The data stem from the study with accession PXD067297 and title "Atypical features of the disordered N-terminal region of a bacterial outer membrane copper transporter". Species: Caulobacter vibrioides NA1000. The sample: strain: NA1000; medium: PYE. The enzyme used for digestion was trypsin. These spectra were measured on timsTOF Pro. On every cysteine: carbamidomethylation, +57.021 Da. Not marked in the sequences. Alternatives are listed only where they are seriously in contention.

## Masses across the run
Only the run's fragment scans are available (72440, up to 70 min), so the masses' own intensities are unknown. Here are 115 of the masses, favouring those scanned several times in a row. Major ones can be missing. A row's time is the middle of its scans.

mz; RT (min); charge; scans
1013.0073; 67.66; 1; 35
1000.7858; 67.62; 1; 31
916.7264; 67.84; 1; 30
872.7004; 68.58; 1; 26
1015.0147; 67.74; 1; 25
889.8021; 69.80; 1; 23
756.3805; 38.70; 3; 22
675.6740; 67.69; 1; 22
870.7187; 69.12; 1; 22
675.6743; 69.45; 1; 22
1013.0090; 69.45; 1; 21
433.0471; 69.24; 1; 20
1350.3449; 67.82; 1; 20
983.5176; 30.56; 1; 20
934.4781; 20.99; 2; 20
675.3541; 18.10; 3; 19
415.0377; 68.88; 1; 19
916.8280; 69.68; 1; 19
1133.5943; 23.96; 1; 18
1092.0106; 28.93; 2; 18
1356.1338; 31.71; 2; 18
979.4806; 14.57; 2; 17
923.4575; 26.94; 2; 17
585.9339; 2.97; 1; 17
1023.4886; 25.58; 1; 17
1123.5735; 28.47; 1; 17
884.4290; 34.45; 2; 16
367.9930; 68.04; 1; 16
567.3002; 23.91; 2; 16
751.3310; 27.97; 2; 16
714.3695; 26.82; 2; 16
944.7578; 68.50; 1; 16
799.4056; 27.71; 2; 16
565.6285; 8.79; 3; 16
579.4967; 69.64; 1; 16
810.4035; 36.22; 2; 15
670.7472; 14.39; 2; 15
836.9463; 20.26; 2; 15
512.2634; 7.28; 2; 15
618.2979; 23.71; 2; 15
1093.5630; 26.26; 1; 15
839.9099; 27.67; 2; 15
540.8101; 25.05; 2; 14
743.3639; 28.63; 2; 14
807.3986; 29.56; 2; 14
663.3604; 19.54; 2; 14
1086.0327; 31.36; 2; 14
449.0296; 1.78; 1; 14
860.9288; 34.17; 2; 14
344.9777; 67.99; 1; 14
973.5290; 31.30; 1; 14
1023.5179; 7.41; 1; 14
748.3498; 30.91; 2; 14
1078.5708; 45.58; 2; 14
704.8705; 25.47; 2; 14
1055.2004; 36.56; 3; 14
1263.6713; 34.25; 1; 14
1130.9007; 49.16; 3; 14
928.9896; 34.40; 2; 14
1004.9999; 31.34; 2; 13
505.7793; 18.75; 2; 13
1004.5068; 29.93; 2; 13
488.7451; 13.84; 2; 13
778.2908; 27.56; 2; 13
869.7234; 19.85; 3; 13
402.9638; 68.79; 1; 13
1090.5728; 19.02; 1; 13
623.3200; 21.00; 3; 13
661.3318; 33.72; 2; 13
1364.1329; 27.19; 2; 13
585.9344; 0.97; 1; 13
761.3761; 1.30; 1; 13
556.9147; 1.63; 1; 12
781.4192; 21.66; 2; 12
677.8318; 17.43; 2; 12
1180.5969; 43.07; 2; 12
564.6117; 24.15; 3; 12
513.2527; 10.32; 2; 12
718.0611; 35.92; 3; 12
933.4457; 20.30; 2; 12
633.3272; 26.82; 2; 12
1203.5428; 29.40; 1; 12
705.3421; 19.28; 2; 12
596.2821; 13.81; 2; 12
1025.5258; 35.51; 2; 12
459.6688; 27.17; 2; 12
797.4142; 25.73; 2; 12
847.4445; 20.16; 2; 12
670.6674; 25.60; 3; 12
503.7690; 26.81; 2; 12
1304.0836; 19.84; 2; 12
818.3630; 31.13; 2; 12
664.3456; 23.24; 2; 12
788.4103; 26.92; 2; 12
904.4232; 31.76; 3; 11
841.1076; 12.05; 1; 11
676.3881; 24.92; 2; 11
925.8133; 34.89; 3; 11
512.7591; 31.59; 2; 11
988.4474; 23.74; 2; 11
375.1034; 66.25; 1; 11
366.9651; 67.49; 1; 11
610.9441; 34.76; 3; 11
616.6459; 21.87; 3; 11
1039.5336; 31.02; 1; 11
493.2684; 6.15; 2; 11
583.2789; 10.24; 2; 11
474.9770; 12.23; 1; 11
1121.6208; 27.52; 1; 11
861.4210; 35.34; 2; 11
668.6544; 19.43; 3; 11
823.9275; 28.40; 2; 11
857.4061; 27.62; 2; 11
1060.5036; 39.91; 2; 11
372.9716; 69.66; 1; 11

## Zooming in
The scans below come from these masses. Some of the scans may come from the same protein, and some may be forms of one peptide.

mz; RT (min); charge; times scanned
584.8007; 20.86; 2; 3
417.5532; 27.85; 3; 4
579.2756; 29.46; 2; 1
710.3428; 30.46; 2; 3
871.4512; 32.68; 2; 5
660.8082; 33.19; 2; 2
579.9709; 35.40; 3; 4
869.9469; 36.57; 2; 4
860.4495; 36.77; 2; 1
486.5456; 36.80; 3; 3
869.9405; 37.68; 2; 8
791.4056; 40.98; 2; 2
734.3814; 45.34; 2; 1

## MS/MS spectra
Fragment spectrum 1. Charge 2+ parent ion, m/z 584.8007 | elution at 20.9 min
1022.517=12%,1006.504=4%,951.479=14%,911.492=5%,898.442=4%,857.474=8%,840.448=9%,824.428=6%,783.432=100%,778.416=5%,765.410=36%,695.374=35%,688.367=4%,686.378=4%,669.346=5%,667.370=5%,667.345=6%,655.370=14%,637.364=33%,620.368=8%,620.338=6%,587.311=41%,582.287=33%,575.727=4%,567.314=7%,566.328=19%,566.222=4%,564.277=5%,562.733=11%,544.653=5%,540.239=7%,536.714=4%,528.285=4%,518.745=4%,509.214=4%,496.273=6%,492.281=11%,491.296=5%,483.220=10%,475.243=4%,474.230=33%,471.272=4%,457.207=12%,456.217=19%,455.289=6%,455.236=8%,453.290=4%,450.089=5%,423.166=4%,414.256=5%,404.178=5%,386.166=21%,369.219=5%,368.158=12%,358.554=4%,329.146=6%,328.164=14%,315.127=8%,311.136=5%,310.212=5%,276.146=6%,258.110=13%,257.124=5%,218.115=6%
Interpreted peaks: 218.115 -> y_2, 474.230 -> y_5, 587.311 -> y_6, 686.378 -> y_7, 783.432 -> y_8, 911.492 -> y_9, 258.110 -> b_3, 386.166 -> b_4, 483.220 -> b_5, 582.287 -> b_6, 695.374 -> b_7, 951.479 -> b_10, 1022.517 -> b_11, 329.146 -> y_3-NH3, 457.207 -> y_5-NH3, 669.346 -> y_7-NH3, 368.158 -> b_4-H2O, 564.277 -> b_6-H2O, 257.124 -> int. AGQ, 310.212 -> int. PVL, 315.127 -> int. DAQ, 566.328 -> int. PVLAGQ
Possible sequences:
  ADAQPVLAGQAQ, near certain

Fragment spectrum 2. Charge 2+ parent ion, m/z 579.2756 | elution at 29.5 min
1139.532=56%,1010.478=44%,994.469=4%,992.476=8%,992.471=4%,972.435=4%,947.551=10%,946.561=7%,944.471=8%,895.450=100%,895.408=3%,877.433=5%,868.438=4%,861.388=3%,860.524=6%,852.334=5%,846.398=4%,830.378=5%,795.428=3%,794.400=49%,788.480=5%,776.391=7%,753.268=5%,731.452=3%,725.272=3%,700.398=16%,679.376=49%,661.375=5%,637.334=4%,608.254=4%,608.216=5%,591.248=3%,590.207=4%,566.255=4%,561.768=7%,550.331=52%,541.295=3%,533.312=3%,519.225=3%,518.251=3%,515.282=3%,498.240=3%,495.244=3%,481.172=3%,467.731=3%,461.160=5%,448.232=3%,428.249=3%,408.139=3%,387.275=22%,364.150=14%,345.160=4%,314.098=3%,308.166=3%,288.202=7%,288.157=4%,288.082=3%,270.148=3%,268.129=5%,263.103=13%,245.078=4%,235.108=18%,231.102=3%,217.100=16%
Interpreted peaks: 288.202 -> y_2, 387.275 -> y_3, 550.331 -> y_4, 679.376 -> y_5, 794.400 -> y_6, 895.450 -> y_7, 448.232 -> y_7++, 1010.478 -> y_8, 263.103 -> b_2, 364.150 -> b_3, 608.216 -> b_5, 533.312 -> y_4-NH3, 661.375 -> y_5-H2O, 776.391 -> y_6-H2O, 877.433 -> y_7-H2O, 992.471 -> y_8-H2O, 461.160 -> b_4-H2O, 590.207 -> b_5-H2O, 753.268 -> b_6-H2O, 852.334 -> b_7-H2O, 235.108 -> a_2, 245.078 -> int. DE, 408.139 -> int. DEY
Possible sequences:
  FDTDEYVIR, near certain

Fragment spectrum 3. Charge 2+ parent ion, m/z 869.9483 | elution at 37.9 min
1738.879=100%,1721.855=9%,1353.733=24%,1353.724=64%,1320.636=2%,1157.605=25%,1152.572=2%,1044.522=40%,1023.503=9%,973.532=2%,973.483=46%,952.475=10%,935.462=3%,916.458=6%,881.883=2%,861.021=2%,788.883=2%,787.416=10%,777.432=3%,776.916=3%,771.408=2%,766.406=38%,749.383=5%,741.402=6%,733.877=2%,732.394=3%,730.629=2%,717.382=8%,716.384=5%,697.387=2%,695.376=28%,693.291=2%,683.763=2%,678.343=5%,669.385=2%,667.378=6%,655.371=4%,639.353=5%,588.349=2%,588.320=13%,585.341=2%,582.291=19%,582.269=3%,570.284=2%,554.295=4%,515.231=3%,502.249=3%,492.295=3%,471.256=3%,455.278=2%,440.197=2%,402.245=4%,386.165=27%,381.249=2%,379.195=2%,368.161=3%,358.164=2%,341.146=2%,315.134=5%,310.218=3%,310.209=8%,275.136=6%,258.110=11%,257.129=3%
Relative to scan 1, this peptide measures about 570.30 Da heavier. Shared peaks include scan 1's b_3, b_4, b_6 and b_7. Moved by the same mass: that scan's y_5 to 1044.522 (y_9 here), y_6 to 1157.605 (y_10 here), y_8 to 1353.724 (y_12 here).
Interpreted peaks: 402.245 -> y_3, 588.320 -> y_4, 716.384 -> y_5, 787.416 -> y_6, 916.458 -> y_7, 973.483 -> y_8, 1044.522 -> y_9, 1157.605 -> y_10, 1353.724 -> y_12, 741.402 -> y_13++, 776.916 -> y_14++, 258.110 -> b_3, 386.165 -> b_4, 582.291 -> b_6, 695.376 -> b_7, 766.406 -> b_8, 952.475 -> b_10, 1023.503 -> b_11, 368.161 -> b_4-H2O, 678.343 -> b_7-NH3, 749.383 -> b_8-NH3, 935.462 -> b_10-NH3, 1320.636 -> b_13-NH3, 554.295 -> a_6, 667.378 -> a_7, 1738.879 -> prec, 310.209 -> int. PVL, 381.249 -> int. PVLA
Possible sequences:
  ADAQPVLAGQ[Deamidated]AQWLNR, near certain

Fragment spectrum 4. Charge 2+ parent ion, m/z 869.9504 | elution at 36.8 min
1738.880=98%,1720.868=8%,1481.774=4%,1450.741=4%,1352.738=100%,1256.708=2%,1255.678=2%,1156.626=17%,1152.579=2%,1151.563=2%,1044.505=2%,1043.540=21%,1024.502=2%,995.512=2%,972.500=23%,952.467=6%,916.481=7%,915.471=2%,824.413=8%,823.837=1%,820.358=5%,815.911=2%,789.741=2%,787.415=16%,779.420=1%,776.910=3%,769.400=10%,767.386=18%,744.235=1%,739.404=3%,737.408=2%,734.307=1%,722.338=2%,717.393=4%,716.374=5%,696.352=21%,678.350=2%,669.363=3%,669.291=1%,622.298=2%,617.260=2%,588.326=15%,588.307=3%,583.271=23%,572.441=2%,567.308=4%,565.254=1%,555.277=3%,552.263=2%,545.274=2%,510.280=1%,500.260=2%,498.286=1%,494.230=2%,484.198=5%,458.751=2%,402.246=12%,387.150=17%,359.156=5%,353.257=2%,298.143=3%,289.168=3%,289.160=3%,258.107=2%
The same precursor as scan 3. A modification may sit on another residue here, which would move the fragments between the two sites. Recurring here: scan 3's b_3, b_10, y_3, y_4, y_5, y_6 and y_14++.
Interpreted peaks: 289.160 -> y_2, 402.246 -> y_3, 588.326 -> y_4, 716.374 -> y_5, 787.415 -> y_6, 915.471 -> y_7, 972.500 -> y_8, 1043.540 -> y_9, 1156.626 -> y_10, 1255.678 -> y_11, 1352.738 -> y_12, 1481.774 -> y_13, 776.910 -> y_14++, 258.107 -> b_3, 387.150 -> b_4, 484.198 -> b_5, 583.271 -> b_6, 696.352 -> b_7, 767.386 -> b_8, 824.413 -> b_9, 952.467 -> b_10, 1151.563 -> b_12, 1450.741 -> b_14, 565.254 -> b_6-H2O, 678.350 -> b_7-H2O, 359.156 -> a_4, 555.277 -> a_6, 1738.880 -> prec
Possible sequences:
  ADAQ[Deamidated]PVLAGQAQWLNR, near certain

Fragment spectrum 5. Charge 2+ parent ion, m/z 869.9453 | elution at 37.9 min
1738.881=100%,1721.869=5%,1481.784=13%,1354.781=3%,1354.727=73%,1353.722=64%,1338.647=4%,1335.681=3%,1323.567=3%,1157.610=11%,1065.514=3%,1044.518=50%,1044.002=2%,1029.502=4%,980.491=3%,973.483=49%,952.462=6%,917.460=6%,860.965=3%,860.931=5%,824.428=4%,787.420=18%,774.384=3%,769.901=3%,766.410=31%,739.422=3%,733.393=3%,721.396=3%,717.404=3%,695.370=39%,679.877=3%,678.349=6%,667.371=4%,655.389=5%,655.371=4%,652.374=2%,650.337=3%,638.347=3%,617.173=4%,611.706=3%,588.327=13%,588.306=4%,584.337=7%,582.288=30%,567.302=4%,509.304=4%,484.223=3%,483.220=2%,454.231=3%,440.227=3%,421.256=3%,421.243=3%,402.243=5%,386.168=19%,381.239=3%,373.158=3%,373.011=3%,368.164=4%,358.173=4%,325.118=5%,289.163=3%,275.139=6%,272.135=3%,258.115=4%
Same precursor as scan 3 and at about the same time. The peaks in common include that scan's b_10, y_3, y_4, y_6, y_8, y_9, y_10 and y_12.
Interpreted peaks: 289.163 -> y_2, 402.243 -> y_3, 588.327 -> y_4, 787.420 -> y_6, 973.483 -> y_8, 1044.518 -> y_9, 1157.610 -> y_10, 1353.722 -> y_12, 1481.784 -> y_13, 386.168 -> b_4, 483.220 -> b_5, 582.288 -> b_6, 695.370 -> b_7, 766.410 -> b_8, 952.462 -> b_10, 272.135 -> y_2-NH3, 678.349 -> b_7-NH3, 358.173 -> a_4, 860.931 -> prec-H2O++, 1738.881 -> prec, 1354.727 -> y_12 isotope
Possible sequences:
  ADAQPVLAGQ[Deamidated]AQWLNR, very likely

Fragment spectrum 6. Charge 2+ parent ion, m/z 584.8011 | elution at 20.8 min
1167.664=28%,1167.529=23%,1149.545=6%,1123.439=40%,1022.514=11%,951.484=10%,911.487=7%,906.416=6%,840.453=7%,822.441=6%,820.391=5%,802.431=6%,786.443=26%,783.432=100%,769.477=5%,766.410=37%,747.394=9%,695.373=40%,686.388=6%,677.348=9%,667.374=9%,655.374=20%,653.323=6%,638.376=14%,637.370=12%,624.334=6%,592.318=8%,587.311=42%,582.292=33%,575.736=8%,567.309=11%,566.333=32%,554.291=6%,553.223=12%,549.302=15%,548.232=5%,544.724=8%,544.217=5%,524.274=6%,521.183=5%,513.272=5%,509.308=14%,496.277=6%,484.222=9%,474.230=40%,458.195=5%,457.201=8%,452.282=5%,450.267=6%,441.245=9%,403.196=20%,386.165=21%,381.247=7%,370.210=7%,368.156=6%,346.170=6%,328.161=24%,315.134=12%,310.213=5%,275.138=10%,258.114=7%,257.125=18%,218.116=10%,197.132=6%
The same precursor as scan 1 and at about the same time. Shared peaks include that scan's b_10, b_11, y_2, y_5, y_6, y_7, y_8 and y_9.
Interpreted peaks: 218.116 -> y_2, 346.170 -> y_3, 403.196 -> y_4, 474.230 -> y_5, 587.311 -> y_6, 686.388 -> y_7, 783.432 -> y_8, 911.487 -> y_9, 386.165 -> b_4, 582.292 -> b_6, 695.373 -> b_7, 766.410 -> b_8, 951.484 -> b_10, 1022.514 -> b_11, 328.161 -> y_3-H2O, 457.201 -> y_5-NH3, 368.156 -> b_4-H2O, 554.291 -> a_6, 667.374 -> a_7, 257.125 -> int. AGQ, 310.213 -> int. PVL, 370.210 -> int. LAGQ, 381.247 -> int. PVLA
Possible sequences:
  ADAQPVLAGQAQ, near certain

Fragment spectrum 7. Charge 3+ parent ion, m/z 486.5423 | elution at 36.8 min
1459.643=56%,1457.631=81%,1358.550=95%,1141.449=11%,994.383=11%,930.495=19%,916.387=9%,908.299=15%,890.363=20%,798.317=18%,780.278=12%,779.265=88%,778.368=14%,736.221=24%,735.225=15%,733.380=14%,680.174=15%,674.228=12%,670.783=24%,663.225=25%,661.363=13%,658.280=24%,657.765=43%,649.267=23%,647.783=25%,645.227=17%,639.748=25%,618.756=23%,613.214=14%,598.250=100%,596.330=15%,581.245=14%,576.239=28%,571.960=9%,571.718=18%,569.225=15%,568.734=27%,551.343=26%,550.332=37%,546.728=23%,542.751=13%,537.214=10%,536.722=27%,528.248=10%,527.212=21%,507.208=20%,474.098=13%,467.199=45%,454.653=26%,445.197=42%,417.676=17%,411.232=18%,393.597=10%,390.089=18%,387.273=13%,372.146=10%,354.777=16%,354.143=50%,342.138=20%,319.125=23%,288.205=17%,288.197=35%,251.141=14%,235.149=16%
Compared with scan 2, this peptide measures about 300.07 Da heavier. The peaks in common include scan 2's y_2, y_3 and y_4. Shifted by that mass: that scan's b_5 to 908.299 (b_7 here).
Interpreted peaks: 288.205 -> y_2, 387.273 -> y_3, 550.332 -> y_4, 467.199 -> y_7++, 598.250 -> y_9++, 1358.550 -> y_10, 779.265 -> b_6, 908.299 -> b_7, 661.363 -> y_5-H2O, 916.387 -> y_7-NH3, 670.783 -> y_10-H2O++, 235.149 -> a_2, 1457.631 -> prec, 527.212 -> int. YFDT
Possible sequences:
  VYFDTDEYVIR, carrying a calcium ion in place of two protons (+37.947 Da) at an undetermined site, very likely

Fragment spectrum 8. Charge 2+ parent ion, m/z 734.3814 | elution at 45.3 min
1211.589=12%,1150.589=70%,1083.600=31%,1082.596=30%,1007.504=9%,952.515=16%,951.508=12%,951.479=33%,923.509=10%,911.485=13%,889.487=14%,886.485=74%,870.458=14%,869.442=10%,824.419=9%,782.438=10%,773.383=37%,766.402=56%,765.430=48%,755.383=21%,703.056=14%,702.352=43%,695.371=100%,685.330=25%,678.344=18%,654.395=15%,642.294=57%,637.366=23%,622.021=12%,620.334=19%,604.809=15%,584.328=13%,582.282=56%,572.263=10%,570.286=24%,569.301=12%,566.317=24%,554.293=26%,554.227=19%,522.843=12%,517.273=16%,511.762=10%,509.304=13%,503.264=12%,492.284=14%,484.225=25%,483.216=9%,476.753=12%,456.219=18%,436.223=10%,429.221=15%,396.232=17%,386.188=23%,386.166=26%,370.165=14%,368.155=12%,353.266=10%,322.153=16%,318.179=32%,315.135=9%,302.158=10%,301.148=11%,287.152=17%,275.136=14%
Against scan 6, this peptide measures about 299.16 Da heavier. The peaks in common include scan 6's b_4, b_6, b_7, b_8 and b_10. Moved by the same mass: that scan's y_2 to 517.273 (y_4 here), y_4 to 702.352 (y_6 here), y_5 to 773.383 (y_7 here), y_6 to 886.485 (y_8 here), y_8 to 1082.596 (y_10 here).
Interpreted peaks: 318.179 -> y_2, 517.273 -> y_4, 702.352 -> y_6, 773.383 -> y_7, 886.485 -> y_8, 1082.596 -> y_10, 386.166 -> b_4, 483.216 -> b_5, 582.282 -> b_6, 695.371 -> b_7, 766.402 -> b_8, 951.479 -> b_10, 1150.589 -> b_12, 685.330 -> y_6-NH3, 869.442 -> y_8-NH3, 368.155 -> b_4-H2O, 678.344 -> b_7-NH3, 554.293 -> a_6, 1083.600 -> y_10 isotope
Possible sequences:
  ADAQPVLAGQAQWL, near certain

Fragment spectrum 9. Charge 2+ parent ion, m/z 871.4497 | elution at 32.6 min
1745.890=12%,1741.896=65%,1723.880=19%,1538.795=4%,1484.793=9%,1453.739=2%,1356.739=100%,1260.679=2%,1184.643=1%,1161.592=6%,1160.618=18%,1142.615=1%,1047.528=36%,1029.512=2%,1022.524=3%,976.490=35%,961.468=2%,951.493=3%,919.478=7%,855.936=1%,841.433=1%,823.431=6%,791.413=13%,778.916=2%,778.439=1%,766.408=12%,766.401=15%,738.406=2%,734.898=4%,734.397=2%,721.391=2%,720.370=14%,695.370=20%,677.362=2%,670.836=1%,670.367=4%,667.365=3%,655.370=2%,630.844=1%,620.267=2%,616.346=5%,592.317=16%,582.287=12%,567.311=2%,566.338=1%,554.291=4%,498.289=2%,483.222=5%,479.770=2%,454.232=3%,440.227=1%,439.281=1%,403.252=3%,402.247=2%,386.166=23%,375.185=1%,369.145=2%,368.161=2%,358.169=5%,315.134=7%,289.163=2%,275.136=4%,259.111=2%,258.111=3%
Against scan 4, this peptide measures about 3.00 Da heavier. Recurring here: scan 4's b_3, y_2 and y_3. Moved by the same mass: scan 4's b_14 to 1453.739, y_13 to 1484.793.
Interpreted peaks: 289.163 -> y_2, 402.247 -> y_3, 592.317 -> y_4, 720.370 -> y_5, 791.413 -> y_6, 919.478 -> y_7, 976.490 -> y_8, 1047.528 -> y_9, 1160.618 -> y_10, 1356.739 -> y_12, 1484.793 -> y_13, 258.111 -> b_3, 386.166 -> b_4, 483.222 -> b_5, 582.287 -> b_6, 695.370 -> b_7, 766.408 -> b_8, 823.431 -> b_9, 951.493 -> b_10, 1022.524 -> b_11, 1453.739 -> b_14, 670.367 -> y_12-NH3++, 734.397 -> y_13-NH3++, 1538.795 -> y_14-NH3, 368.161 -> b_4-H2O, 369.145 -> b_4-NH3, 677.362 -> b_7-H2O, 358.169 -> a_4, 554.291 -> a_6, 1741.896 -> prec
Possible sequences:
  ADAQPVLAGQAQW[Trp->Kynurenin]LNR, very likely

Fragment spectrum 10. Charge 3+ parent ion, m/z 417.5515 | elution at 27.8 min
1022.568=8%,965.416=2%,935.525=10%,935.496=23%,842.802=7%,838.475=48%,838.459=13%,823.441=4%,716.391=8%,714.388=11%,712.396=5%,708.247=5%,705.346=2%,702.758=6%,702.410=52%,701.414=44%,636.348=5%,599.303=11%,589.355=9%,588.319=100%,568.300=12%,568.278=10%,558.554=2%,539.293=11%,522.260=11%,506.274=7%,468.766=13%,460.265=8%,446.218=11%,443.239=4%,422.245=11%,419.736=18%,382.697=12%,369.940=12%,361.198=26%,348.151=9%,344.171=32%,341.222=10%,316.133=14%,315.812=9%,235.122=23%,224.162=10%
Interpreted peaks: 361.198 -> y_2, 460.265 -> y_3, 588.319 -> y_4, 701.414 -> y_5, 838.475 -> y_6, 419.736 -> y_6++, 935.525 -> y_7, 1022.568 -> y_8, 316.133 -> b_3, 344.171 -> y_2-NH3, 443.239 -> y_3-NH3, 568.300 -> y_9-H2O++, 341.222 -> int. LQV
Possible sequences:
  PMSPHLQVWR, near certain

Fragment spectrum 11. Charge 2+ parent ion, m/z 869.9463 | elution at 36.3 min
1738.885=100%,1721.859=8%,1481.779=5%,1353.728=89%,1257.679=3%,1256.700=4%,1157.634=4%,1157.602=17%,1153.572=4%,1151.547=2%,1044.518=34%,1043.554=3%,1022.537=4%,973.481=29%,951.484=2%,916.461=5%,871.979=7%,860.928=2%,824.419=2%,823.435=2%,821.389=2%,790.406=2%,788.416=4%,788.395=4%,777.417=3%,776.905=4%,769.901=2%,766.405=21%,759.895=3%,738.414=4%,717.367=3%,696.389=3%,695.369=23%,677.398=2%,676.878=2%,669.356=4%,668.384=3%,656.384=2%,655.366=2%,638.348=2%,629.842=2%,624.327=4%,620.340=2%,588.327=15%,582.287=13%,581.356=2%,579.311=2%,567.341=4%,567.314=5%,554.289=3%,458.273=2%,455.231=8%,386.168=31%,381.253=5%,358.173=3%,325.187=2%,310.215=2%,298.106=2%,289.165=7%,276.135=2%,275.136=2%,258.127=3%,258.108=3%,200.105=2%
Same precursor as scan 5, but 2 min earlier. A modification may sit on another residue here, which would move the fragments between the two sites. Shared peaks include that scan's b_8, y_2, y_4, y_8, y_9, y_10, y_12 and y_13.
Interpreted peaks: 289.165 -> y_2, 588.327 -> y_4, 717.367 -> y_5, 788.395 -> y_6, 916.461 -> y_7, 973.481 -> y_8, 1044.518 -> y_9, 1157.602 -> y_10, 579.311 -> y_10++, 1353.728 -> y_12, 1481.779 -> y_13, 776.905 -> y_14++, 258.108 -> b_3, 386.168 -> b_4, 582.287 -> b_6, 695.369 -> b_7, 766.405 -> b_8, 823.435 -> b_9, 951.484 -> b_10, 1022.537 -> b_11, 1151.547 -> b_12, 358.173 -> a_4, 554.289 -> a_6, 738.414 -> a_8, 860.928 -> prec-H2O++, 1738.885 -> prec, 325.187 -> int. QPV
Possible sequences:
  ADAQPVLAGQAQ[Deamidated]WLNR, near certain

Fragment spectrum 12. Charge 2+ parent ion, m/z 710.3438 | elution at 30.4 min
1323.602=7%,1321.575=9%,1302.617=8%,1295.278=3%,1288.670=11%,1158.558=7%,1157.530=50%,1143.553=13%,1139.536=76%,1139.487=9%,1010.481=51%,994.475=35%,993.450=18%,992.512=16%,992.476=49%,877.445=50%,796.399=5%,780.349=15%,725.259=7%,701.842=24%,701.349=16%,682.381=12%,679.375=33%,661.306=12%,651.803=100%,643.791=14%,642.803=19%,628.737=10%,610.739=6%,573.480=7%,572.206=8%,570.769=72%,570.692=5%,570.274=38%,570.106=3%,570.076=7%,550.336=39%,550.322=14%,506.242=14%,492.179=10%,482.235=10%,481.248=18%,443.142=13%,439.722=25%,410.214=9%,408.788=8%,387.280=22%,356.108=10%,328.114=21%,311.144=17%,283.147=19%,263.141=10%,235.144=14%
Compared with scan 2, the neutral mass is about 262.14 Da heavier. Recurring here: that scan's y_4, y_5 and y_8.
Interpreted peaks: 550.336 -> y_4, 679.375 -> y_5, 1010.481 -> y_8, 1157.530 -> y_9, 263.141 -> b_2, 410.214 -> b_3, 877.445 -> y_7-H2O, 439.722 -> y_7-NH3++, 992.476 -> y_8-H2O, 993.450 -> y_8-NH3, 1139.536 -> y_9-H2O, 570.274 -> y_9-H2O++, 570.769 -> y_9-NH3++, 1302.617 -> y_10-H2O, 651.803 -> y_10-H2O++, 235.144 -> a_2, 701.349 -> prec-H2O++, 701.842 -> prec-NH3++
Possible sequences:
  VYFDTDEYVIR, very likely

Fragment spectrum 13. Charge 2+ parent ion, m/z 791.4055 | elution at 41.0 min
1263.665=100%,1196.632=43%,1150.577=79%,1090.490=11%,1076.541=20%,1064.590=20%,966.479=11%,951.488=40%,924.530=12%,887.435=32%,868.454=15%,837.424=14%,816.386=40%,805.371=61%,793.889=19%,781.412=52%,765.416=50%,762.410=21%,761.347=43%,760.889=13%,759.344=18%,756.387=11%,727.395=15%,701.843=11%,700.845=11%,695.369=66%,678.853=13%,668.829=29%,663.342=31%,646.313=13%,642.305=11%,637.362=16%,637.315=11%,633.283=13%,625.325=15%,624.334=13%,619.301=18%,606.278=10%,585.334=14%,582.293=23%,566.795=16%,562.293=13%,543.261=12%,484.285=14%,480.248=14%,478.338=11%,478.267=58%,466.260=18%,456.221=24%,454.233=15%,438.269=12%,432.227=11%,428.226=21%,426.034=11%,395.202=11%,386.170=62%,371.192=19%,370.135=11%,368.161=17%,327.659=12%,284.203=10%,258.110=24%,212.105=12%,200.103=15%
Relative to scan 8, this peptide measures about 114.05 Da heavier. Recurring here: scan 8's b_4, b_6, b_7, b_10 and b_12. Shifted by that mass: that scan's y_2 to 432.227 (y_3 here), y_6 to 816.386 (y_7 here), y_7 to 887.435 (y_8 here), y_10 to 1196.632 (y_11 here).
Interpreted peaks: 432.227 -> y_3, 816.386 -> y_7, 887.435 -> y_8, 1196.632 -> y_11, 258.110 -> b_3, 386.170 -> b_4, 582.293 -> b_6, 695.369 -> b_7, 951.488 -> b_10, 1150.577 -> b_12, 543.261 -> y_4-NH3, 368.161 -> b_4-H2O, 428.226 -> int. QWL, 438.269 -> int. QPVL
Possible sequences:
  ADAQPVLAGQAQWLN, near certain

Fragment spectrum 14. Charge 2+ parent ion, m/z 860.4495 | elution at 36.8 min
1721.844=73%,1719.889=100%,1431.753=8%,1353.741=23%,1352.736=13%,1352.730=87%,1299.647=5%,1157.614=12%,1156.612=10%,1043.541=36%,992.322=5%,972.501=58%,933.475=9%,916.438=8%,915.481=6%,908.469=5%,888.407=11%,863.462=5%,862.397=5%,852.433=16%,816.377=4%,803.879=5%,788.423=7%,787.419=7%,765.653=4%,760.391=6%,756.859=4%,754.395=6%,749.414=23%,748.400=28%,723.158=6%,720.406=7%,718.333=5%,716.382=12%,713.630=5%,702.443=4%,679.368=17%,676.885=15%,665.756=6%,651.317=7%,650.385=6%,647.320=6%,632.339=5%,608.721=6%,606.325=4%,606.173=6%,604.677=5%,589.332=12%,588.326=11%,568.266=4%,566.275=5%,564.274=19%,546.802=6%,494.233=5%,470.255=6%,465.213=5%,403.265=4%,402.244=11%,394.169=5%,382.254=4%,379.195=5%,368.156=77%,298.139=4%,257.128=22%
Against scan 5, this peptide measures about 18.99 Da lighter. Recurring here: scan 5's y_3, y_4 and y_6. Moved by the same mass: that scan's b_10 to 933.475.
Interpreted peaks: 402.244 -> y_3, 588.326 -> y_4, 716.382 -> y_5, 787.419 -> y_6, 915.481 -> y_7, 972.501 -> y_8, 1043.541 -> y_9, 1156.612 -> y_10, 1352.736 -> y_12, 676.885 -> y_12++, 368.156 -> b_4, 465.213 -> b_5, 564.274 -> b_6, 748.400 -> b_8, 933.475 -> b_10, 1431.753 -> b_14, 916.438 -> b_10-NH3, 720.406 -> a_8, 1719.889 -> prec, 394.169 -> int. D[Dehydrated]AQP, 788.423 -> y_6 isotope, 1157.614 -> y_10 isotope
Possible sequences:
  AD[Dehydrated]AQPVLAGQAQWLNR, very likely

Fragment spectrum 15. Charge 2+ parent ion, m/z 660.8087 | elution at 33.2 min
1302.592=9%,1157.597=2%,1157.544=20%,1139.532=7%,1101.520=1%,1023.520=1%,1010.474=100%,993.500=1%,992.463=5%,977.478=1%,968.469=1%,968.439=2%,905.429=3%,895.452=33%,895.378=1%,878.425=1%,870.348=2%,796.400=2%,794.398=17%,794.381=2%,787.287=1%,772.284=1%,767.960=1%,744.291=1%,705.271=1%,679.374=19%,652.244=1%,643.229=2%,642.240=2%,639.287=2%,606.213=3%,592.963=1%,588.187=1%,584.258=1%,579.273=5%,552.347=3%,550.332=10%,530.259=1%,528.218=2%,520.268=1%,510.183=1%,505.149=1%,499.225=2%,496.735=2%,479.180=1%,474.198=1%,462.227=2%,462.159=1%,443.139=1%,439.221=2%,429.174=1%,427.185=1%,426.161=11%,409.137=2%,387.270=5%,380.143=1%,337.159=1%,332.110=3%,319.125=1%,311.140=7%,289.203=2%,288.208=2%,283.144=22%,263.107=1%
Compared with scan 12, the neutral mass is about 99.07 Da lighter. Shared peaks include that scan's y_4, y_5, y_8 and y_9. Shifted by that mass: scan 12's b_3 to 311.140 (b_2 here).
Interpreted peaks: 288.208 -> y_2, 387.270 -> y_3, 550.332 -> y_4, 679.374 -> y_5, 794.398 -> y_6, 895.452 -> y_7, 1010.474 -> y_8, 1157.544 -> y_9, 579.273 -> y_9++, 311.140 -> b_2, 426.161 -> b_3, 642.240 -> b_5, 878.425 -> y_7-NH3, 439.221 -> y_7-H2O++, 992.463 -> y_8-H2O, 496.735 -> y_8-H2O++, 1139.532 -> y_9-H2O, 283.144 -> a_2, 332.110 -> int. DTD
Possible sequences:
  YFDTDEYVIR, near certain

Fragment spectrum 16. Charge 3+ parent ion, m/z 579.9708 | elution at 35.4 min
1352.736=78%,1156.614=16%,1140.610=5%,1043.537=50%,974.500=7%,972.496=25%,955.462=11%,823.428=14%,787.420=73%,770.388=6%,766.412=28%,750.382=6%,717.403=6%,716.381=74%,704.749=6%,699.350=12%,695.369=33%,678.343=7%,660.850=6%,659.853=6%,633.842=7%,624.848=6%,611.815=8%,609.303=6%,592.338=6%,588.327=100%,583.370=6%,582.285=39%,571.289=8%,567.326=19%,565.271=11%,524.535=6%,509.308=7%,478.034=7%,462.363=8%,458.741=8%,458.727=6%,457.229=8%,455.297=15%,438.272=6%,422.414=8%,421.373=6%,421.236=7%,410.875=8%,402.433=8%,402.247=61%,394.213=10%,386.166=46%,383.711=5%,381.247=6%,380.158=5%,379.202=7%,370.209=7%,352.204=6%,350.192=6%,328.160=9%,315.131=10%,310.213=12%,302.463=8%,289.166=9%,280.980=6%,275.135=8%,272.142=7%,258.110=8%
Relative to scan 5, the neutral mass is about 0.99 Da lighter. Recurring here: scan 5's b_4, b_6, b_7, b_8, y_2, y_3, y_4 and y_6. Moved by the same mass: that scan's y_8 to 972.496, y_9 to 1043.537, y_10 to 1156.614, y_12 to 1352.736.
Interpreted peaks: 289.166 -> y_2, 402.247 -> y_3, 588.327 -> y_4, 716.381 -> y_5, 787.420 -> y_6, 394.213 -> y_6++, 972.496 -> y_8, 1043.537 -> y_9, 1156.614 -> y_10, 1352.736 -> y_12, 258.110 -> b_3, 386.166 -> b_4, 582.285 -> b_6, 695.369 -> b_7, 766.412 -> b_8, 823.428 -> b_9, 571.289 -> y_4-NH3, 699.350 -> y_5-NH3, 770.388 -> y_6-NH3, 955.462 -> y_8-NH3, 678.343 -> b_7-NH3, 310.213 -> int. PVL, 315.131 -> int. DAQ, 328.160 -> int. QAQ, 370.209 -> int. LAGQ, 381.247 -> int. PVLA, 438.272 -> int. QPVL
Possible sequences:
  ADAQPVLAGQAQWLNR, near certain

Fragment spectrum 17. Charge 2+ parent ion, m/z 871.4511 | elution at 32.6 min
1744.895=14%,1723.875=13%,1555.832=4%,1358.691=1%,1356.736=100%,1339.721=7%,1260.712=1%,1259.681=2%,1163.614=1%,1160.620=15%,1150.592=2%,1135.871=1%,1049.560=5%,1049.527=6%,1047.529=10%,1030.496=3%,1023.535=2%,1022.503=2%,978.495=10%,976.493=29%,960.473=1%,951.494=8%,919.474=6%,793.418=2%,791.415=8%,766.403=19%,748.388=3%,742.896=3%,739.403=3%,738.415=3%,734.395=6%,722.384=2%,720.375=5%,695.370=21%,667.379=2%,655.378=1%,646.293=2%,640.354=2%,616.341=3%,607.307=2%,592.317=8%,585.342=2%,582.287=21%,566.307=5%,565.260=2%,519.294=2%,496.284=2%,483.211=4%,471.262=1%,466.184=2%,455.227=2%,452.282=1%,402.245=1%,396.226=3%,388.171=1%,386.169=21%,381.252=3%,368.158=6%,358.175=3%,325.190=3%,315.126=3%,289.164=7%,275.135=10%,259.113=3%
The same precursor as scan 9 and at about the same time. The peaks in common include that scan's y_4, y_5, y_6, y_7, y_8, y_9, y_10 and y_12.
Interpreted peaks: 289.164 -> y_2, 402.245 -> y_3, 592.317 -> y_4, 720.375 -> y_5, 791.415 -> y_6, 919.474 -> y_7, 976.493 -> y_8, 1047.529 -> y_9, 1160.620 -> y_10, 1259.681 -> y_11, 1356.736 -> y_12, 742.896 -> y_13++, 1555.832 -> y_14, 386.169 -> b_4, 483.211 -> b_5, 582.287 -> b_6, 695.370 -> b_7, 766.403 -> b_8, 951.494 -> b_10, 1150.592 -> b_12, 1030.496 -> y_9-NH3, 1339.721 -> y_12-NH3, 734.395 -> y_13-NH3++, 368.158 -> b_4-H2O, 466.184 -> b_5-NH3, 565.260 -> b_6-NH3, 748.388 -> b_8-H2O, 455.227 -> a_5, 667.379 -> a_7, 738.415 -> a_8, 381.252 -> int. PVLA, 396.226 -> int. AQPV
Possible sequences:
  ADAQPVLAGQAQW[Trp->Kynurenin]LNR, very likely

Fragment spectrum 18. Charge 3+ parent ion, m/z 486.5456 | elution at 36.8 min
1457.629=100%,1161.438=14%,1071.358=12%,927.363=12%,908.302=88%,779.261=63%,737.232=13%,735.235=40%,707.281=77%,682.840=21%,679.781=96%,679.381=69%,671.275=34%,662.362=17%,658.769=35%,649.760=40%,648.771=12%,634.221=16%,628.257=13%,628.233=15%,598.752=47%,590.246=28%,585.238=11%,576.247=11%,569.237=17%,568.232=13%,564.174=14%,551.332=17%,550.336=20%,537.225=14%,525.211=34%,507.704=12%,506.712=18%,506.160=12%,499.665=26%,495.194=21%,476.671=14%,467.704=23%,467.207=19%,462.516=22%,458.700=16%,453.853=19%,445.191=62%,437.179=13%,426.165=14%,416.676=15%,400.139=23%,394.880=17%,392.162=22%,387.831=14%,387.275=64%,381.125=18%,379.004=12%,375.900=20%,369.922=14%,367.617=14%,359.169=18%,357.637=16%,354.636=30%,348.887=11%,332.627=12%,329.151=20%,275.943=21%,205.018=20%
The same precursor as scan 7 and at about the same time. Recurring here: that scan's b_6, b_7, y_3, y_4 and y_7++.
Interpreted peaks: 387.275 -> y_3, 550.336 -> y_4, 679.381 -> y_5, 416.676 -> y_6++, 467.207 -> y_7++, 679.781 -> y_10++, 779.261 -> b_6, 908.302 -> b_7, 1071.358 -> b_8, 662.362 -> y_5-NH3, 671.275 -> y_10-NH3++, 1457.629 -> prec, 426.165 -> int. YFD
Possible sequences:
  VYFDTDEYVIR and a calcium ion in place of two protons (+37.947 Da), position not fixed by the fragments, very likely

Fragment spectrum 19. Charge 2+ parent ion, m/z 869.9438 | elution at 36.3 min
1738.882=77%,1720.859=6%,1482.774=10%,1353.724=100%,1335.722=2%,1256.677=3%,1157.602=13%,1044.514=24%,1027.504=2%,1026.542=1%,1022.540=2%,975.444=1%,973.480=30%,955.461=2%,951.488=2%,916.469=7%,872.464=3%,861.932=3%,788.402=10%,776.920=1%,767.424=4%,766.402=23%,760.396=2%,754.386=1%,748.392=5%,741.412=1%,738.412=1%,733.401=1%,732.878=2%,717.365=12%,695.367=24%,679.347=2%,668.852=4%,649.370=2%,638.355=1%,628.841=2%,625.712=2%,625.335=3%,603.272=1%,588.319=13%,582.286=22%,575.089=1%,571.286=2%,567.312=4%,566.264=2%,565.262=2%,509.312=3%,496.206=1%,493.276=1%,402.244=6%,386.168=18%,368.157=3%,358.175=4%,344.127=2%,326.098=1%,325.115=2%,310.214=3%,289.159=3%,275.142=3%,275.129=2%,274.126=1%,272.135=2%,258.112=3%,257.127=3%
The same precursor as scan 5, but 2 min earlier. A modification may sit on another residue here, which would move the fragments between the two sites. Shared peaks include scan 5's b_8, y_2, y_3, y_4, y_8, y_9, y_10 and y_12.
Interpreted peaks: 289.159 -> y_2, 402.244 -> y_3, 588.319 -> y_4, 717.365 -> y_5, 788.402 -> y_6, 916.469 -> y_7, 973.480 -> y_8, 1044.514 -> y_9, 1157.602 -> y_10, 1256.677 -> y_11, 628.841 -> y_11++, 1353.724 -> y_12, 776.920 -> y_14++, 258.112 -> b_3, 386.168 -> b_4, 582.286 -> b_6, 695.367 -> b_7, 766.402 -> b_8, 951.488 -> b_10, 1022.540 -> b_11, 272.135 -> y_2-NH3, 1027.504 -> y_9-NH3, 668.852 -> y_12-NH3++, 732.878 -> y_13-NH3++, 368.157 -> b_4-H2O, 565.262 -> b_6-NH3, 748.392 -> b_8-H2O, 738.412 -> a_8, 1738.882 -> prec, 310.214 -> int. PVL
Possible sequences:
  ADAQPVLAGQAQ[Deamidated]WLNR, near certain

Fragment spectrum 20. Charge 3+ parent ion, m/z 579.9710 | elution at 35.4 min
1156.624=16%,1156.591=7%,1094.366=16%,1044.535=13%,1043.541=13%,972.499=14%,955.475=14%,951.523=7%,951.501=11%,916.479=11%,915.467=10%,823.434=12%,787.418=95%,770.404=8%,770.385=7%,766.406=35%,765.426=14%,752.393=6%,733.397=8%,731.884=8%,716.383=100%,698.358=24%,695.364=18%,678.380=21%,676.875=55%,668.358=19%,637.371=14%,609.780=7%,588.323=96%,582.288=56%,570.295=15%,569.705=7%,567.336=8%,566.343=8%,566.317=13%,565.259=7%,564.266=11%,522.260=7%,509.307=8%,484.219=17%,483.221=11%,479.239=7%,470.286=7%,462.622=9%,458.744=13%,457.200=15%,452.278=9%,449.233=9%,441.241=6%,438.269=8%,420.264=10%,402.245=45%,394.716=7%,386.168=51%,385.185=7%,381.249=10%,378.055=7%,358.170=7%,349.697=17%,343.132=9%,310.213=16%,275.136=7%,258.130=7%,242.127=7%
The same precursor as scan 16 and at about the same time. Shared peaks include scan 16's b_9, y_3, y_4, y_5, y_6, y_8, y_9 and y_10.
Interpreted peaks: 402.245 -> y_3, 588.323 -> y_4, 716.383 -> y_5, 787.418 -> y_6, 915.467 -> y_7, 972.499 -> y_8, 1043.541 -> y_9, 1156.624 -> y_10, 676.875 -> y_12++, 386.168 -> b_4, 483.221 -> b_5, 582.288 -> b_6, 695.364 -> b_7, 766.406 -> b_8, 823.434 -> b_9, 951.501 -> b_10, 770.404 -> y_6-NH3, 955.475 -> y_8-NH3, 570.295 -> y_10-NH3++, 668.358 -> y_12-NH3++, 565.259 -> b_6-NH3, 358.170 -> a_4, 310.213 -> int. PVL, 381.249 -> int. PVLA, 385.185 -> int. GQAQ, 438.269 -> int. QPVL, 1044.535 -> y_9 isotope
Possible sequences:
  ADAQPVLAGQAQWLNR, near certain

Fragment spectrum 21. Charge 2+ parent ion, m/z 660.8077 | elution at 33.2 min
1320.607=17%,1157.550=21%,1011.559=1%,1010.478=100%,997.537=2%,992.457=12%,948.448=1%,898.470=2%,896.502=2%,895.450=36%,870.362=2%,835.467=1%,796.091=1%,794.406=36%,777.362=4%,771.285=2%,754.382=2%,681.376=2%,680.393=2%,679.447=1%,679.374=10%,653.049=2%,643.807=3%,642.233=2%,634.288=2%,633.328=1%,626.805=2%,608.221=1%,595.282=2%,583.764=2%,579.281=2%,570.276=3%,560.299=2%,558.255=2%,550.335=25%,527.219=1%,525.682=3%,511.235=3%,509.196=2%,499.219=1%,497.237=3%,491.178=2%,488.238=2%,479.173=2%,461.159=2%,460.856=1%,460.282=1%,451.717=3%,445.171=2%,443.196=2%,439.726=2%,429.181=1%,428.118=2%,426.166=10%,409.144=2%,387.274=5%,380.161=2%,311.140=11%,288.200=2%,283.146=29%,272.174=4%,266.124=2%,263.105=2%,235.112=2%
Same precursor as scan 15 and at about the same time. The peaks in common include that scan's y_3, y_4, y_5, y_6, y_7, y_8, y_9 and y_9++.
Interpreted peaks: 288.200 -> y_2, 387.274 -> y_3, 550.335 -> y_4, 679.374 -> y_5, 794.406 -> y_6, 895.450 -> y_7, 1010.478 -> y_8, 1157.550 -> y_9, 579.281 -> y_9++, 311.140 -> b_2, 426.166 -> b_3, 527.219 -> b_4, 642.233 -> b_5, 771.285 -> b_6, 992.457 -> y_8-H2O, 497.237 -> y_8-NH3++, 570.276 -> y_9-H2O++, 509.196 -> b_4-H2O, 283.146 -> a_2, 499.219 -> a_4, 1320.607 -> prec, 263.105 -> int. FD
Possible sequences:
  YFDTDEYVIR, near certain

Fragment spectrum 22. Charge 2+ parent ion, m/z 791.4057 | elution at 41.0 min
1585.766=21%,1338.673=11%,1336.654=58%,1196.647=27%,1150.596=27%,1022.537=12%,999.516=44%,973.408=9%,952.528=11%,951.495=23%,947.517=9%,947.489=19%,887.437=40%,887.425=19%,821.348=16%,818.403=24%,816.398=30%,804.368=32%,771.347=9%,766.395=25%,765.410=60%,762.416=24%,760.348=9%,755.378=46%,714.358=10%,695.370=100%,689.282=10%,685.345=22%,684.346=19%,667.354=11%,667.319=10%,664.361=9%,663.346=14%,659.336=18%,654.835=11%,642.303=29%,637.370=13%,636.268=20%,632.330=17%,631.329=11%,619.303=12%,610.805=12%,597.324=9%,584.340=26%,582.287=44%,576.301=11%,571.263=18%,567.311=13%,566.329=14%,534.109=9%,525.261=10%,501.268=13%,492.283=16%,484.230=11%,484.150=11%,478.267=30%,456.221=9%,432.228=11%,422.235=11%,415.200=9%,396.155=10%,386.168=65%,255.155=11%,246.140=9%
Same precursor as scan 13 and at about the same time. Shared peaks include scan 13's b_6, b_7, b_10, b_12, y_3, y_7, y_8 and y_11.
Interpreted peaks: 246.140 -> y_2, 432.228 -> y_3, 631.329 -> y_5, 816.398 -> y_7, 887.437 -> y_8, 1196.647 -> y_11, 386.168 -> b_4, 582.287 -> b_6, 695.370 -> b_7, 766.395 -> b_8, 951.495 -> b_10, 1022.537 -> b_11, 1150.596 -> b_12, 1336.654 -> b_13, 415.200 -> y_3-NH3, 566.329 -> int. PVLAGQ
Possible sequences:
  ADAQPVLAGQAQWLN, near certain

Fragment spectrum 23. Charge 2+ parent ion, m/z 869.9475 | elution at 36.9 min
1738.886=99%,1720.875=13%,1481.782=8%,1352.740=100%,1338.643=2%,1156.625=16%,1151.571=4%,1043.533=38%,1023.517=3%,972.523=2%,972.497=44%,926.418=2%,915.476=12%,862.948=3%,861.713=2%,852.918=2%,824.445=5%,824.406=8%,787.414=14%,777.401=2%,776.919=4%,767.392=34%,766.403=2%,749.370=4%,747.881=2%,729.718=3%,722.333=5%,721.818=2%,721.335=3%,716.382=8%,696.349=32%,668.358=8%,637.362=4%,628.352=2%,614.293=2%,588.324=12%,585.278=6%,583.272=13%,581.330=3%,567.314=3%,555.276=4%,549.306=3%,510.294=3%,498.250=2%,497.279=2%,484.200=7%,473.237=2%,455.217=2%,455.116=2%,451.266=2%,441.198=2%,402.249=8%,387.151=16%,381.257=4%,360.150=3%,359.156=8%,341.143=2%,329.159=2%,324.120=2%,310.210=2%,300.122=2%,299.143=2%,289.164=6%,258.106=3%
The same precursor as scan 3. A modification may sit on another residue here, which would move the fragments between the two sites. Shared peaks include scan 3's b_3, b_11, y_3, y_4, y_5, y_6 and y_14++.
Interpreted peaks: 289.164 -> y_2, 402.249 -> y_3, 588.324 -> y_4, 716.382 -> y_5, 787.414 -> y_6, 915.476 -> y_7, 972.497 -> y_8, 1043.533 -> y_9, 1156.625 -> y_10, 628.352 -> y_11++, 1352.740 -> y_12, 1481.782 -> y_13, 776.919 -> y_14++, 258.106 -> b_3, 387.151 -> b_4, 484.200 -> b_5, 583.272 -> b_6, 696.349 -> b_7, 767.392 -> b_8, 824.406 -> b_9, 1023.517 -> b_11, 1151.571 -> b_12, 668.358 -> y_12-NH3++, 749.370 -> b_8-H2O, 359.156 -> a_4, 555.276 -> a_6, 1738.886 -> prec, 310.210 -> int. PVL
Possible sequences:
  ADAQ[Deamidated]PVLAGQAQWLNR, near certain

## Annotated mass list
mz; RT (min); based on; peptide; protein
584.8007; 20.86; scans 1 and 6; ADAQPVLAGQAQ; pal
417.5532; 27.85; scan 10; PMSPHLQVWR; sdhC
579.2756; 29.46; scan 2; FDTDEYVIR; pal
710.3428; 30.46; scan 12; VYFDTDEYVIR; pal
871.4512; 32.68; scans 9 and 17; ADAQPVLAGQAQW[Trp->Kynurenin]LNR; pal
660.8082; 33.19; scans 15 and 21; YFDTDEYVIR; pal
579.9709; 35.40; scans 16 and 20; ADAQPVLAGQAQWLNR; pal
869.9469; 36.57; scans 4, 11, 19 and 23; ADAQ[Deamidated]PVLAGQAQWLNR; pal
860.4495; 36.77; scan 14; AD[Dehydrated]AQPVLAGQAQWLNR; pal
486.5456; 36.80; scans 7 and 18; VYFDTDEYVIR, carrying a calcium ion in place of two protons (+37.947 Da) at an undetermined site; pal
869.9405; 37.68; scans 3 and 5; ADAQPVLAGQ[Deamidated]AQWLNR; pal
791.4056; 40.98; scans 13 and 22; ADAQPVLAGQAQWLN; pal
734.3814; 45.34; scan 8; ADAQPVLAGQAQWL; pal

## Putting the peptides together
- Scans 1, 2, 3, 4, 5, 6, 7, 8, 9, 11, 12, 13, 14, 15, 16, 17, 18, 19, 20, 21, 22 and 23: 7 peptides of Peptidoglycan-associated lipoprotein (pal, A0A0H3CC28). These scans cover residues 81-107 of its 188 residues.